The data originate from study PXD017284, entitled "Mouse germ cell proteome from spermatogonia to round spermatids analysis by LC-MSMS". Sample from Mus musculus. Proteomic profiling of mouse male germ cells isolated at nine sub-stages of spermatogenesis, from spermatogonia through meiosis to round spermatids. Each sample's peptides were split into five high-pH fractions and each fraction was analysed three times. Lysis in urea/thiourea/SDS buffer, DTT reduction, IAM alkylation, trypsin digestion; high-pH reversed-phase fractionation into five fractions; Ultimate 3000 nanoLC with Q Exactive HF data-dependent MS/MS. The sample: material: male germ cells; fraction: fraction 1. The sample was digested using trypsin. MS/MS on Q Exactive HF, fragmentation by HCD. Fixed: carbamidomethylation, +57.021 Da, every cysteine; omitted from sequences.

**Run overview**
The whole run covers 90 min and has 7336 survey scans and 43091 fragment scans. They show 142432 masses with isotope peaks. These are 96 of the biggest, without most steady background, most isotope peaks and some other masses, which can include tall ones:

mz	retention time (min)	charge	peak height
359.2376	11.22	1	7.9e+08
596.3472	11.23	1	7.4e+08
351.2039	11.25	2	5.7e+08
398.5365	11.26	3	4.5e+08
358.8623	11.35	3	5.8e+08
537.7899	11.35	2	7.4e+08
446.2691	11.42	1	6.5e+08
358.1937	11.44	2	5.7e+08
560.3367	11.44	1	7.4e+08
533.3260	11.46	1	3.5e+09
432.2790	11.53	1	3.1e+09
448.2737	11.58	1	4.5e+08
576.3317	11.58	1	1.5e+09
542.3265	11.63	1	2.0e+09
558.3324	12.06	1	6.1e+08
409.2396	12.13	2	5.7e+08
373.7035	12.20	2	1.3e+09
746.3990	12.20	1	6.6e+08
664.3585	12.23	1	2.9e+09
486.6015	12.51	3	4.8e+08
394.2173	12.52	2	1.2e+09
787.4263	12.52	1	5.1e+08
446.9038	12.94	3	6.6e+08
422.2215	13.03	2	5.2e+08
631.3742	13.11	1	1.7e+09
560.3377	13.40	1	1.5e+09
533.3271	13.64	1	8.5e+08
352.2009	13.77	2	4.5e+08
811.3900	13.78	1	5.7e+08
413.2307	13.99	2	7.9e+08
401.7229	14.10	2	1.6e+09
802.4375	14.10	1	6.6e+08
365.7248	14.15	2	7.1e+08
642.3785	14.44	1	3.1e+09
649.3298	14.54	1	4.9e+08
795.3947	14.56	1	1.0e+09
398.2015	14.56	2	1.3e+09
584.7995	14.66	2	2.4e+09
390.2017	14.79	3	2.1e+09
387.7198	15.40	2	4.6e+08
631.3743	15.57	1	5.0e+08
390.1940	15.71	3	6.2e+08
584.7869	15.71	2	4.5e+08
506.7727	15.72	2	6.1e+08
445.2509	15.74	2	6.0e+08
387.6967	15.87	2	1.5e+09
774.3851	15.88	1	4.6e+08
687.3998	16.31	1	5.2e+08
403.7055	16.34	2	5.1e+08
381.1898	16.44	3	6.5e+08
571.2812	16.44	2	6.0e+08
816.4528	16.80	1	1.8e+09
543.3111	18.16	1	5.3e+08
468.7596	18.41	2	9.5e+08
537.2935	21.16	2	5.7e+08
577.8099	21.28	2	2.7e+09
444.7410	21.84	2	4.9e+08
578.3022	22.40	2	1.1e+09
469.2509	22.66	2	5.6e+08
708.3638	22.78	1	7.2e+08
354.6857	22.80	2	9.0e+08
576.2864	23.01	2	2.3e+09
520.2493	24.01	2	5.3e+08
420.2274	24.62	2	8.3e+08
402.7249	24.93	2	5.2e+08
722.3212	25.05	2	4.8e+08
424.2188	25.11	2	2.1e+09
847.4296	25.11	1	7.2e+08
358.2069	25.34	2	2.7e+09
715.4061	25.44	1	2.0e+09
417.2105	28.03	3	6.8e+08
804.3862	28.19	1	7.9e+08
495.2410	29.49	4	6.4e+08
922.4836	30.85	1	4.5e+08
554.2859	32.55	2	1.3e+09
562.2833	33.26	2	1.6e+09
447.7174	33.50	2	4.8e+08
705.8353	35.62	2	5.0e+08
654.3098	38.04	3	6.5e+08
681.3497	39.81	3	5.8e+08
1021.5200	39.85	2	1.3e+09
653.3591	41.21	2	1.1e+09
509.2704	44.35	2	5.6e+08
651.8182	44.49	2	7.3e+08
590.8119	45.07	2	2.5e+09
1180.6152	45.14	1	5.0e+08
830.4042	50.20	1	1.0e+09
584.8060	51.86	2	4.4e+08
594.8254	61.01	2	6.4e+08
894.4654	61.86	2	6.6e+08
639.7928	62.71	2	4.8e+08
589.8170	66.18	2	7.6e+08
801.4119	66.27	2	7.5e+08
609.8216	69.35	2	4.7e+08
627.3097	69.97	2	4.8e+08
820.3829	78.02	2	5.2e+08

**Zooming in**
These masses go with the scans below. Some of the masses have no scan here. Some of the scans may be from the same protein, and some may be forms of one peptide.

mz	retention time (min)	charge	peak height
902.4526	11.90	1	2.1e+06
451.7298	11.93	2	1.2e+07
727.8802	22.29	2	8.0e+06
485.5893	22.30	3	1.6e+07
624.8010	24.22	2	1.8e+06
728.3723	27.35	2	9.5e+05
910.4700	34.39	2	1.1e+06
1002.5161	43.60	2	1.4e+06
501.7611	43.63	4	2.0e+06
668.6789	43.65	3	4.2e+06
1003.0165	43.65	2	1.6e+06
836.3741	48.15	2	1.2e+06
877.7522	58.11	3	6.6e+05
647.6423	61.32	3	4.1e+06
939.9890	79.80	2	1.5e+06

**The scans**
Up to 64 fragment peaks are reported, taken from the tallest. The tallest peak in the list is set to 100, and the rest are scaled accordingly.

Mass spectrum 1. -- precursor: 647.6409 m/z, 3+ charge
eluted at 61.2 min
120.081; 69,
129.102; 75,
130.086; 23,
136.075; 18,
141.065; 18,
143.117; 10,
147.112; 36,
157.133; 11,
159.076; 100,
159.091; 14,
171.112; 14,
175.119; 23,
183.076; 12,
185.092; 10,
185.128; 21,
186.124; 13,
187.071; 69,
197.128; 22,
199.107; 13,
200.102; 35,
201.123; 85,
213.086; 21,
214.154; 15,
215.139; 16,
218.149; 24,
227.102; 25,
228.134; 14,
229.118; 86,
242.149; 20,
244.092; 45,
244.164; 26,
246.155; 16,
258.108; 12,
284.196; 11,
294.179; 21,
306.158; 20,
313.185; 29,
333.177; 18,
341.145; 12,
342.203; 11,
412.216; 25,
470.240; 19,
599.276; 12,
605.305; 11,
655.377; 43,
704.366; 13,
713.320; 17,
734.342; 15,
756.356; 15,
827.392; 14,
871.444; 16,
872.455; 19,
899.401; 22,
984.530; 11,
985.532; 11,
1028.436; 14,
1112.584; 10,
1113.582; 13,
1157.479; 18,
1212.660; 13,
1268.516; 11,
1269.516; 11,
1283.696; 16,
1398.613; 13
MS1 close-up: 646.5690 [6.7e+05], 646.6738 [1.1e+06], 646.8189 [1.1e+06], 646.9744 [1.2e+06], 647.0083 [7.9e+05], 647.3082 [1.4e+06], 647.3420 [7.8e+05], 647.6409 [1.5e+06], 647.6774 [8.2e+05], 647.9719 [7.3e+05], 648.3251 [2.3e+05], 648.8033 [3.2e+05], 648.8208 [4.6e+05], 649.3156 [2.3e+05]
Peptide matches: no confident match

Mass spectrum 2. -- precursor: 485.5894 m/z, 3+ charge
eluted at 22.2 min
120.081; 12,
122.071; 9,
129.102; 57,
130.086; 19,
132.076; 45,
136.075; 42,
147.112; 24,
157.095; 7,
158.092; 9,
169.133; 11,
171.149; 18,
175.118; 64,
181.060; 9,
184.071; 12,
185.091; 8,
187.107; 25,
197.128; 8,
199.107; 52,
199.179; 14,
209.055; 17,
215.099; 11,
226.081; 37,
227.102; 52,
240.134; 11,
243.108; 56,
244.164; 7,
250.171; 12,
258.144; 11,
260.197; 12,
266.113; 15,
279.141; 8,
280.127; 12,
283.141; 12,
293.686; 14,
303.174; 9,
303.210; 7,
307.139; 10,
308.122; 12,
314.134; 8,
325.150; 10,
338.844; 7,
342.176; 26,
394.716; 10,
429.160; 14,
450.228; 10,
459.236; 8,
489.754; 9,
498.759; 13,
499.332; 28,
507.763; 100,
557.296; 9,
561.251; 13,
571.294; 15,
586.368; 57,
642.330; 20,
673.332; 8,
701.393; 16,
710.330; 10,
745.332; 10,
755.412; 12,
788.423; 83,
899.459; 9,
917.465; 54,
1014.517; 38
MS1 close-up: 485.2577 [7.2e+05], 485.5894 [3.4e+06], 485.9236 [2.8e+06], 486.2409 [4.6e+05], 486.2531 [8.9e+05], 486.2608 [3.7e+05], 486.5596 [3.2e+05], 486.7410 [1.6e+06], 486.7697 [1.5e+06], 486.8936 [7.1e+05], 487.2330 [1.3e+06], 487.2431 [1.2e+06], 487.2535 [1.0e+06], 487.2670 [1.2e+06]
Peptide matches:
1. NQVVPESDSPVKR [firm]
From: DNA ligase 1 (Lig1, P37913)
Fragment matches:
ion	m/z
internal SP-CO	157.095
y1-NH3	158.092
internal VP-CO	169.133
y1	175.118
internal SP	185.091
internal VP	197.128
internal PE-CO	199.107
b2-NH3	226.081
internal PE	227.102
b2	243.108
y4++	250.171
y5++	293.686
y2	303.210
internal PES	314.134
b3-NH3	325.150
b3	342.176
y7++	394.716
internal PESD	429.160
y8-H2O++	450.228
y8++	459.236
y9-H2O++	498.759
y4	499.332
y9++	507.763
y10++	557.296
y5	586.368
y6	701.393
y7	788.423
y8-H2O	899.459
y8	917.465
y9	1014.517

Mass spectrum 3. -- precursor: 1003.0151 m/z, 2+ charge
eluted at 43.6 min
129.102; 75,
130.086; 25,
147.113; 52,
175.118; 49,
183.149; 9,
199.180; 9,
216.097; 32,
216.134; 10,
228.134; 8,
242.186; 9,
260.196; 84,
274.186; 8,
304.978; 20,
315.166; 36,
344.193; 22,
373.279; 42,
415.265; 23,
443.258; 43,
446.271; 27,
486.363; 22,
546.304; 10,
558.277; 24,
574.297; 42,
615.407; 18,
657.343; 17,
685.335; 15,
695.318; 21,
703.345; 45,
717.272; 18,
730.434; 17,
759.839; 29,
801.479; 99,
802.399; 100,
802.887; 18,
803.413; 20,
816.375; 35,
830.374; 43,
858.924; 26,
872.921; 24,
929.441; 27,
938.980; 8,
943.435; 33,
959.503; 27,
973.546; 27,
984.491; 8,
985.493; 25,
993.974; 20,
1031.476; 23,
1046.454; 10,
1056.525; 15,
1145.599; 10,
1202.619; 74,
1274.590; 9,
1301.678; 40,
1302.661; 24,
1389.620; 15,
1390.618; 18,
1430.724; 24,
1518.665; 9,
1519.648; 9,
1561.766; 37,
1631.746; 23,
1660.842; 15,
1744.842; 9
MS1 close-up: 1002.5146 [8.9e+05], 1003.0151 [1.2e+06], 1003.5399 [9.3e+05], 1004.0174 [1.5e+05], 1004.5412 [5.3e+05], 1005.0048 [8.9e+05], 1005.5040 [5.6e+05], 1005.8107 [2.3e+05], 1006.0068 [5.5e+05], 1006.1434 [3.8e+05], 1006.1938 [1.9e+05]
Peptide matches:
1. KSQVMEVGGDKDDEIILK picked at isotope +1 [firm]
From: MKI67 FHA domain-interacting nucleolar phosphoprotein (Nifk, Q91VE6)
Fragment matches:
ion	m/z
y1-H2O	129.102
y1-NH3	130.086
y1	147.113
internal SQ	216.097
b2	216.134
internal QV	228.134
y2-H2O	242.186
y2	260.196
internal SQV	315.166
b3	344.193
y3	373.279
a4	415.265
b4	443.258
y4	486.363
a5	546.304
b5	574.297
y5	615.407
b6-H2O	685.335
b13++	695.318
b6	703.345
y6	730.434
b14++	759.839
b7	802.399
b15++	816.375
b16++	872.921
y8	973.546
b10	1031.476
y10	1145.599
y11	1202.619
b12	1274.590
y12	1301.678
b13	1389.620
b13 isotope	1390.618
y13	1430.724
b14	1518.665
y14	1561.766
b15	1631.746
y15	1660.842
b16	1744.842

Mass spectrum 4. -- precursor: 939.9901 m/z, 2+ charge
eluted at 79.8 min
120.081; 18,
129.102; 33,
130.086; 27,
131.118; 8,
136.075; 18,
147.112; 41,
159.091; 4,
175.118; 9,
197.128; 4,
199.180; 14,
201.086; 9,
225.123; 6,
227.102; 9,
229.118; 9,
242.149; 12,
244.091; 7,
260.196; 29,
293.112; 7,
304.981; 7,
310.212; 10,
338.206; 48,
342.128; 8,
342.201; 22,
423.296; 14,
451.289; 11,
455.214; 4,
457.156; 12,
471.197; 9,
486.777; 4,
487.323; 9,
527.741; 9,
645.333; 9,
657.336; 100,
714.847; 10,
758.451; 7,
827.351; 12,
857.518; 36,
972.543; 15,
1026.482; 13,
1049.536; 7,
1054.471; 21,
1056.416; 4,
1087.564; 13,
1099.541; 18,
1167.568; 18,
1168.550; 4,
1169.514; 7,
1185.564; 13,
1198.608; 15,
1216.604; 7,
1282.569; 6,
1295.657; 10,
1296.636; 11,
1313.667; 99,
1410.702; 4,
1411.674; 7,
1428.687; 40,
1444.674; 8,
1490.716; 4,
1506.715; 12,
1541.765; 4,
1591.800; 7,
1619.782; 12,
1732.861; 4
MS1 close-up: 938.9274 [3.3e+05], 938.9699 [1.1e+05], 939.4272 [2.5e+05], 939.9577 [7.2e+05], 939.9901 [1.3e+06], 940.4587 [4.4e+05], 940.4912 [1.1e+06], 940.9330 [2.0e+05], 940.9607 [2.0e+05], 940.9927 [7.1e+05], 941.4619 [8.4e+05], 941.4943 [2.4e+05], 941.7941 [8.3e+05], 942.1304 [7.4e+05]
Peptide matches:
1. [Gln->pyro-Glu]-QLLIDPEDDVRDNILK [firm]
From: Cadherin-2 (Cdh2, P15116) (or a close relative)
Fragment matches:
ion	m/z
y1-H2O	129.102
y1-NH3	130.086
y1	147.112
a2	197.128
b2	225.123
internal PE	227.102
internal ID	229.118
y2	260.196
a3	310.212
b3	338.206
internal DPE	342.128
internal LID	342.201
a4	423.296
b4	451.289
internal IDPE	455.214
internal DPED	457.156
y8++	486.777
y4	487.323
y11++	657.336
y12++	714.847
y6	758.451
y7	857.518
y8	972.543
y9	1087.564
y10-H2O	1198.608
y10	1216.604
y11-H2O	1295.657
y11-NH3	1296.636
y11	1313.667
y12-NH3	1411.674
y12	1428.687
b13	1506.715
y13	1541.765
a14	1591.800
b14	1619.782
b15	1732.861

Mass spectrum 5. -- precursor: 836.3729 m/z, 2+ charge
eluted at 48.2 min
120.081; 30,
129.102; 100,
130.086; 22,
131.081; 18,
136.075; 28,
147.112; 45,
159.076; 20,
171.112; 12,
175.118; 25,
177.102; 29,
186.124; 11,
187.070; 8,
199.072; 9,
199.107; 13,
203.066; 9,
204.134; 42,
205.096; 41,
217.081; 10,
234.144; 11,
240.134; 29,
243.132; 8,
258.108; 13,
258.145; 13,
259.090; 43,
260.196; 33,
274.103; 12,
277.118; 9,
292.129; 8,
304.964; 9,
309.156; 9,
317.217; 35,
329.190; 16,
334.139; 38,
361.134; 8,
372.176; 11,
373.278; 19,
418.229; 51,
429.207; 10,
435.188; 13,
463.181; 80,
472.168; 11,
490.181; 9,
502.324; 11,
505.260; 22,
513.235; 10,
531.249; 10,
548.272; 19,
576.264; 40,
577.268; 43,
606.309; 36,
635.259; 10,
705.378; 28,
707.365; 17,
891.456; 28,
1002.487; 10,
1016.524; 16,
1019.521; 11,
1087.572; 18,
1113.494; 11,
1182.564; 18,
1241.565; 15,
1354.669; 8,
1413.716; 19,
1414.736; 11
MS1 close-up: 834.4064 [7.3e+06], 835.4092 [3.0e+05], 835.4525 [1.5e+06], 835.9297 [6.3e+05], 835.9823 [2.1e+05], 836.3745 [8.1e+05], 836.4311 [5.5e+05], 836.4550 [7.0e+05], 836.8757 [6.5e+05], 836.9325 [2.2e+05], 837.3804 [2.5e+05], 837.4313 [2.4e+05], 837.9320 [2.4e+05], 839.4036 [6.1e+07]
Peptide matches:
1. SADSEYQWVTSPSSK [firm]
From: Centrosomal protein of 78 kDa (Cep78, Q6IRU7)
Fragment matches:
ion	m/z
y1-H2O	129.102
y1-NH3	130.086
a2	131.081
immonium Y	136.075
y1	147.112
b2	159.076
y2	234.144
b3	274.103
b4	361.134
y4	418.229
b5-H2O	472.168
b5	490.181
y5	505.260
y6	606.309
y7	705.378
y8	891.456
y9-NH3	1002.487
y9	1019.521

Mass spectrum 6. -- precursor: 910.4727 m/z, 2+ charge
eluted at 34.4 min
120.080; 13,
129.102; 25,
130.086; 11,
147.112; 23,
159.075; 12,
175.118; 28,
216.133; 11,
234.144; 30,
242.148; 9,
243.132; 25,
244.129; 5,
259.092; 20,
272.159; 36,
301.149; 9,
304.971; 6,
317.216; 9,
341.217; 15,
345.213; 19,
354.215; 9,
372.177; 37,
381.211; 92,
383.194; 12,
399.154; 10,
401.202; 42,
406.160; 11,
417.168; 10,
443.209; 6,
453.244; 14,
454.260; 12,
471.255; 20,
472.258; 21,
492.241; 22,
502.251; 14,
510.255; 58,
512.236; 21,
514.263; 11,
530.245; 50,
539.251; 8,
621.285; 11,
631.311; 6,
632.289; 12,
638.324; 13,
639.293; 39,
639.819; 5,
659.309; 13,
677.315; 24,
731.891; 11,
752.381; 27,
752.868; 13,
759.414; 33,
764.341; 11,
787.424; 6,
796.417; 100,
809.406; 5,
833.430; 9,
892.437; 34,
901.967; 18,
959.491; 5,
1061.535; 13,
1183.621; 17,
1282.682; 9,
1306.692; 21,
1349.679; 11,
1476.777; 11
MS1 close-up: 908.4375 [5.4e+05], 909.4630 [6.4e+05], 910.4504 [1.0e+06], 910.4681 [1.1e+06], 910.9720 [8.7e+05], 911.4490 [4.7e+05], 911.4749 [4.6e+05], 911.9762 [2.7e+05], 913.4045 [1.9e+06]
Peptide matches:
1. LDERPIHAEPQYPVR [good]
From: Cadherin-2 (Cdh2, P15116)
Fragment matches:
ion	m/z
y1	175.118
y3-NH3	354.215
b4	514.263
y12++	731.891
y6	759.414
y13-H2O++	787.424
y13++	796.417
precursor-NH3++	901.967
y8	959.491
b9	1061.535
y11	1306.692

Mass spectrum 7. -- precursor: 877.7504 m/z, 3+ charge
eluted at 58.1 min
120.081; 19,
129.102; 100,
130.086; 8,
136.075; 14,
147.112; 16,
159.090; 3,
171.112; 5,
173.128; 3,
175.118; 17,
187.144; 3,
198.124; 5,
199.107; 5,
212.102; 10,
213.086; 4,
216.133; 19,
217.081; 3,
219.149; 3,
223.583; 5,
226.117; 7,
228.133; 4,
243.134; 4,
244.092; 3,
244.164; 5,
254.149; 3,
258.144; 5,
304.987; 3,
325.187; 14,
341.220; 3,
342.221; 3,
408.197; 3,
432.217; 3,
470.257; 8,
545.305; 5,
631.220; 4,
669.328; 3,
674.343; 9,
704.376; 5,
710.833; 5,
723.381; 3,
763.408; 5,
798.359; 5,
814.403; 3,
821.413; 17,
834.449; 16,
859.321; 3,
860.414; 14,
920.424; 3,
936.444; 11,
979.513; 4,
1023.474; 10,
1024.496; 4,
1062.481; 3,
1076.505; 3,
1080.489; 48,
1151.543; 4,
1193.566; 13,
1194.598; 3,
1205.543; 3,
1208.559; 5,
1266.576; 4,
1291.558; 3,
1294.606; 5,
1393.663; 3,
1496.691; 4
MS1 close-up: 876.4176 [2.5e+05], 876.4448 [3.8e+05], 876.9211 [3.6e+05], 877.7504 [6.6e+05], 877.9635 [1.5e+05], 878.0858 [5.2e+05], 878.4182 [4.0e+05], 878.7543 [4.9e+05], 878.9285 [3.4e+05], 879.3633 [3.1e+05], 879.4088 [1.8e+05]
Peptide matches:
1. SKPNLLEHSESDTLGSDFELQER [firm]
From: Centrosomal protein of 78 kDa (Cep78, Q6IRU7)
Fragment matches:
ion	m/z
immonium F	120.081
y1	175.118
b2-H2O	198.124
b2-NH3	199.107
b2	216.133
internal LGS	258.144
internal PNL	325.187
y3	432.217
internal NLLE	470.257
y4	545.305
b12++	669.328
y5	674.343
b13-H2O++	710.833
y6	821.413
y7	936.444
y8	1023.474
y9-H2O	1062.481
y9	1080.489
y20-NH3++	1151.543
y10	1193.566
y21++	1208.559
y11	1294.606
y13	1496.691

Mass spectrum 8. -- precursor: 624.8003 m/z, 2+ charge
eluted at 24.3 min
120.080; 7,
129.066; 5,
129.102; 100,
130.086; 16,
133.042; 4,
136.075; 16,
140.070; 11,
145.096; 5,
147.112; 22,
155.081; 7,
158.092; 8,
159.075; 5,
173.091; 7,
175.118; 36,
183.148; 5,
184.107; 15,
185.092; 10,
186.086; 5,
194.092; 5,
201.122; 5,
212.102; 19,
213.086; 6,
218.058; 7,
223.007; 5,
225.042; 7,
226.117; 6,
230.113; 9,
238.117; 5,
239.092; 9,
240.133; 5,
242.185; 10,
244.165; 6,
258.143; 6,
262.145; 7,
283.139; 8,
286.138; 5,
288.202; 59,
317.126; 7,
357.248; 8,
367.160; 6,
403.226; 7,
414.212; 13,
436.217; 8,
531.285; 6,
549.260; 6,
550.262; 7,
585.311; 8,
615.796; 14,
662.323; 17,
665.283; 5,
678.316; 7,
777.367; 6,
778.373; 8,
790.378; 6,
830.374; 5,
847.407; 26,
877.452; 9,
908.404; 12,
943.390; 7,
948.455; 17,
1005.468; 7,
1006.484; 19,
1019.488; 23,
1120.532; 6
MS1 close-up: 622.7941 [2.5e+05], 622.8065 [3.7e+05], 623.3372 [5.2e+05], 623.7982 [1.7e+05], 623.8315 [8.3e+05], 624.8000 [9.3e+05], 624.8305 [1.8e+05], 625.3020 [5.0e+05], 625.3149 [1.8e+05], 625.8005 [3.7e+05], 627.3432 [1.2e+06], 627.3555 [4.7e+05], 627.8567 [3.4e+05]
Peptide matches:
1. QTATGQMQDIR [firm]
From: Centrosomal protein of 78 kDa (Cep78, Q6IRU7)
Fragment matches:
ion	m/z
y1-NH3	158.092
y1	175.118
b2-H2O	212.102
b2-NH3	213.086
b2	230.113
b3-H2O	283.139
y2	288.202
internal GQM	317.126
y3	403.226
y4	531.285
precursor-H2O++	615.796
y5	662.323
y6	790.378
y7-NH3	830.374
y7	847.407
b9-H2O	943.390
y8	948.455
y9	1019.488
y10	1120.532

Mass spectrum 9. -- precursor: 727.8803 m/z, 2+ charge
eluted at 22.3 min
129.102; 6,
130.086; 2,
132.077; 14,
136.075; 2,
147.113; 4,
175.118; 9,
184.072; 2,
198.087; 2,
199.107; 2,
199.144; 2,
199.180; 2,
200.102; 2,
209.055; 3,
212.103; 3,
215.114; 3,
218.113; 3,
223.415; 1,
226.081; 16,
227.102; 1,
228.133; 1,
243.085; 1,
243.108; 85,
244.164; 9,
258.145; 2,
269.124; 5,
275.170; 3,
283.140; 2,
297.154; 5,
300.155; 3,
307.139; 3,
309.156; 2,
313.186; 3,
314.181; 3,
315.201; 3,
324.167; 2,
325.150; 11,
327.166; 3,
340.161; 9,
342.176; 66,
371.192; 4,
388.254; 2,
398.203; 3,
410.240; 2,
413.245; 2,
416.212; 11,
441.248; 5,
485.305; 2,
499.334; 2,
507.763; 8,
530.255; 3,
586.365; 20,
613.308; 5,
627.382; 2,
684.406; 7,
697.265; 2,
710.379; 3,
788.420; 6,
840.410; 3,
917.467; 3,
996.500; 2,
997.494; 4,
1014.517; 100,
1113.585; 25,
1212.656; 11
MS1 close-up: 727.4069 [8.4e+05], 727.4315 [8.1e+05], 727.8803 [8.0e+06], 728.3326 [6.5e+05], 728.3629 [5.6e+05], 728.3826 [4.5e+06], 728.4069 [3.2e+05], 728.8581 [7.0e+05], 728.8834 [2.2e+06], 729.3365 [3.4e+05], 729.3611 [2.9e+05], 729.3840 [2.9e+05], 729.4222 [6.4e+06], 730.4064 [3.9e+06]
The same neutral mass as scan 2, at another charge and at about the same time. Recurring here: that scan's b3, y1, y4, y5, y7, y8, y9 and y9++.
Peptide matches:
1. NQVVPESDSPVKR [firm]
From: DNA ligase 1 (Lig1, P37913)
Fragment matches:
ion	m/z
y1	175.118
internal PE-CO	199.107
internal VV	199.144
a2	215.114
b2-NH3	226.081
internal PE	227.102
internal QV	228.133
b2	243.108
a3	314.181
b3-H2O	324.167
b3-NH3	325.150
b3	342.176
b4	441.248
y4	499.334
y9++	507.763
y5	586.365
y7	788.420
y8	917.467
y9-H2O	996.500
y9-NH3	997.494
y9	1014.517
y10	1113.585
y11	1212.656

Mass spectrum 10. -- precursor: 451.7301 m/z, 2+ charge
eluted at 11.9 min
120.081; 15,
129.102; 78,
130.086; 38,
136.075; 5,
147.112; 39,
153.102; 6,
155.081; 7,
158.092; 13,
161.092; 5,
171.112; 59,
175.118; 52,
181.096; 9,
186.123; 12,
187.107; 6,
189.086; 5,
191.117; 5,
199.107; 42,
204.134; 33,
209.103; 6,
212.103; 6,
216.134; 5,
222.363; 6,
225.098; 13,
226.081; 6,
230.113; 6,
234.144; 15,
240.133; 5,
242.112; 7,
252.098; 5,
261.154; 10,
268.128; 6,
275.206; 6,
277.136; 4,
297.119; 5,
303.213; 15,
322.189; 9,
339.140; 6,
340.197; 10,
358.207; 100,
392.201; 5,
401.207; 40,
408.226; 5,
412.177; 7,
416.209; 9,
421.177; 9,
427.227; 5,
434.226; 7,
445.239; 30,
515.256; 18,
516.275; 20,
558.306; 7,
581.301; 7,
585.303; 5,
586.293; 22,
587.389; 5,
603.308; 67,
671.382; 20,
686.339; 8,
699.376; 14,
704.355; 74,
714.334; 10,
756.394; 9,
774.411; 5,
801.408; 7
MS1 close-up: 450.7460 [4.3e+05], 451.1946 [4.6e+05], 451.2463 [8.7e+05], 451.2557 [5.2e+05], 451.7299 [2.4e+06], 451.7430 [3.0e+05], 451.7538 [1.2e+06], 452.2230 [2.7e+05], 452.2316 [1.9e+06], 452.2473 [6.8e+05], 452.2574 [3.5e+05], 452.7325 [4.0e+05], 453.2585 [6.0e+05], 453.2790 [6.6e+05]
Peptide matches:
1. TPTSASPGGK [firm]
From: MKI67 FHA domain-interacting nucleolar phosphoprotein (Nifk, Q91VE6)
Fragment matches:
ion	m/z
y1-H2O	129.102
y1-NH3	130.086
y1	147.112
internal PG	155.081
internal TS-CO	161.092
a2	171.112
b2-H2O	181.096
y2-H2O	186.123
y2-NH3	187.107
internal TS	189.086
b2	199.107
y2	204.134
internal PGG	212.103
internal SPG	242.112
y3	261.154
y4-H2O	340.197
y4	358.207
y9-H2O++	392.201
y9++	401.207
y5-H2O	427.227
y5	445.239
y6	516.275
y7-H2O	585.303
y7	603.308
y8-H2O	686.339
y8	704.355
y9	801.408

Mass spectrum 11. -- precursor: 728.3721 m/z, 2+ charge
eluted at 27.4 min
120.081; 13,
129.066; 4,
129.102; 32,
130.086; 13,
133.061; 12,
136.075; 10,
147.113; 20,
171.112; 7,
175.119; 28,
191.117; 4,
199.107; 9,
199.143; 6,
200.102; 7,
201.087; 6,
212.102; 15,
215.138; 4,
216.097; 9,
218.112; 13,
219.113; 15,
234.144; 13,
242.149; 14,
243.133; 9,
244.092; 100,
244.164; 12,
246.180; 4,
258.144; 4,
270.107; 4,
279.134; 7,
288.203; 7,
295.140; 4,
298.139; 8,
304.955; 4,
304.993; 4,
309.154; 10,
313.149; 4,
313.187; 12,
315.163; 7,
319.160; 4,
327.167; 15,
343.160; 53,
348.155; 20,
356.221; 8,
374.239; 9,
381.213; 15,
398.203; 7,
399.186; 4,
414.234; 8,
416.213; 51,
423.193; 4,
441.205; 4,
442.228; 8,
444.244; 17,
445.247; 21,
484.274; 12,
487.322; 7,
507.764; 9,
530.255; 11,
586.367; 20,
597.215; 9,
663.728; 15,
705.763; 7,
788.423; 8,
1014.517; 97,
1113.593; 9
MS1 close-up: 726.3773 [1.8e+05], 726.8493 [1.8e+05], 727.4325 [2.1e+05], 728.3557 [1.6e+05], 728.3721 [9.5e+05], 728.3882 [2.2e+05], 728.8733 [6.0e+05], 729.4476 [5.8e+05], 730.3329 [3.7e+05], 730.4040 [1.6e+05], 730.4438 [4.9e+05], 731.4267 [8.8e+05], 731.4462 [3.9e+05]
Compared with scan 2, this peptide measures about 0.98 Da heavier. The peaks in common include scan 2's y1, y5, y7, y9 and y9++. Moved by the same mass: that scan's b2 to 244.092, b3 to 343.160.
Peptide matches:
1. N[Deamidated]QVVPESDSPVKR [good]
From: DNA ligase 1 (Lig1, P37913)
Fragment matches:
ion	m/z
y1	175.119
a2	216.097
b2	244.092
a3	315.163
b3	343.160
internal DSPV	399.186
a4	414.234
b4	442.228
y9++	507.764
y5	586.367
y7	788.423
y9	1014.517
y10	1113.593

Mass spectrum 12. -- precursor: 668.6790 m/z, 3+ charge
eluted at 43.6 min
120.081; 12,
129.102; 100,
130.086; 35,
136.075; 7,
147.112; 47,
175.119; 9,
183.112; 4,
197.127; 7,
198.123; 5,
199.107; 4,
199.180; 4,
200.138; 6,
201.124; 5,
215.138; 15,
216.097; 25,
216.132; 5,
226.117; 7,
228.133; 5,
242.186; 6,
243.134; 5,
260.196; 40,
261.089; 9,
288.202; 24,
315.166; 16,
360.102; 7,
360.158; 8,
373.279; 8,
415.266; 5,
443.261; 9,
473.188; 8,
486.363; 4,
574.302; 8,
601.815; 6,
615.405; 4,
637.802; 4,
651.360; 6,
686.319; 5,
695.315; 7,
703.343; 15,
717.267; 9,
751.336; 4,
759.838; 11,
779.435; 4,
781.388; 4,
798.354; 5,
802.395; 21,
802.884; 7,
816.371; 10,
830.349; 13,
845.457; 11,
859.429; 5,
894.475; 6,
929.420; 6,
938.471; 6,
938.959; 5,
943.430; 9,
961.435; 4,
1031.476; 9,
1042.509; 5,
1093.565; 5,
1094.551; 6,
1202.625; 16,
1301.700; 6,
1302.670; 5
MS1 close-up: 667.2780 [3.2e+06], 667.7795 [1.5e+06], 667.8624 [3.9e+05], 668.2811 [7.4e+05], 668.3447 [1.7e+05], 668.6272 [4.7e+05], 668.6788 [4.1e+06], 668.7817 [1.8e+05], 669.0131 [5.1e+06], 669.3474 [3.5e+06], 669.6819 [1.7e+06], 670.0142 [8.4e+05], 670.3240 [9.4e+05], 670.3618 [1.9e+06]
Peptide matches:
1. KSQVMEVGGDKDDEIILK [firm]
From: MKI67 FHA domain-interacting nucleolar phosphoprotein (Nifk, Q91VE6)
Fragment matches:
ion	m/z
y1-H2O	129.102
y1-NH3	130.086
y1	147.112
b2-H2O	198.123
b2-NH3	199.107
internal QV-CO	200.138
internal EI-CO	215.138
internal SQ	216.097
b2	216.132
internal QV	228.133
y2-H2O	242.186
internal EI	243.134
y2	260.196
internal ME	261.089
internal SQV	315.166
internal DDE	360.102
internal VME	360.158
y3	373.279
a4	415.266
b4	443.261
internal DDEI	473.188
y4	486.363
b5	574.302
y11++	601.815
y5	615.405
b12++	637.802
b6-NH3	686.319
b13++	695.315
b6	703.343
b14-NH3++	751.336
b14++	759.838
y14++	781.388
b15++	816.371
y7	845.457
b8	859.429
y17++	938.471
b10	1031.476
y11	1202.625
y12	1301.700

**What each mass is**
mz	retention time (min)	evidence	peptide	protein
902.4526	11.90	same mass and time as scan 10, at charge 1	TPTSASPGGK	Nifk
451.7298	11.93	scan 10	TPTSASPGGK	Nifk
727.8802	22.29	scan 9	NQVVPESDSPVKR	Lig1
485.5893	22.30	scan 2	NQVVPESDSPVKR	Lig1
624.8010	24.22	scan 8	QTATGQMQDIR	Cep78
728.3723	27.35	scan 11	N[Deamidated]QVVPESDSPVKR	Lig1
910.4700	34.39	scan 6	LDERPIHAEPQYPVR	Cdh2
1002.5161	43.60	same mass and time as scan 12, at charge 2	KSQVMEVGGDKDDEIILK	Nifk
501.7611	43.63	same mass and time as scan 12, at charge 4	KSQVMEVGGDKDDEIILK	Nifk
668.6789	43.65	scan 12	KSQVMEVGGDKDDEIILK	Nifk
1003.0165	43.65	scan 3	KSQVMEVGGDKDDEIILK picked at isotope +1	Nifk
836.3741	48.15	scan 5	SADSEYQWVTSPSSK	Cep78
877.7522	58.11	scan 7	SKPNLLEHSESDTLGSDFELQER	Cep78
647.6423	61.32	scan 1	unassigned	-
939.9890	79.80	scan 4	[Gln->pyro-Glu]-QLLIDPEDDVRDNILK	Cdh2 (or a close relative)

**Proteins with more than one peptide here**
- Scans 3, 10 and 12: 2 peptides of MKI67 FHA domain-interacting nucleolar phosphoprotein (Nifk, Q91VE6). These scans cover residues 269-286 and 299-308 of its 317 residues.
- Scans 4 and 6: 2 peptides of Cadherin-2 (Cdh2, P15116). These scans cover residues 757-772 and 809-823 of its 906 residues. 1 of the peptides could also come from a close relative.
- Scans 5, 7 and 8: 3 peptides of Centrosomal protein of 78 kDa (Cep78, Q6IRU7). These scans cover residues 320-334, 593-603 and 760-782 of its 790 residues.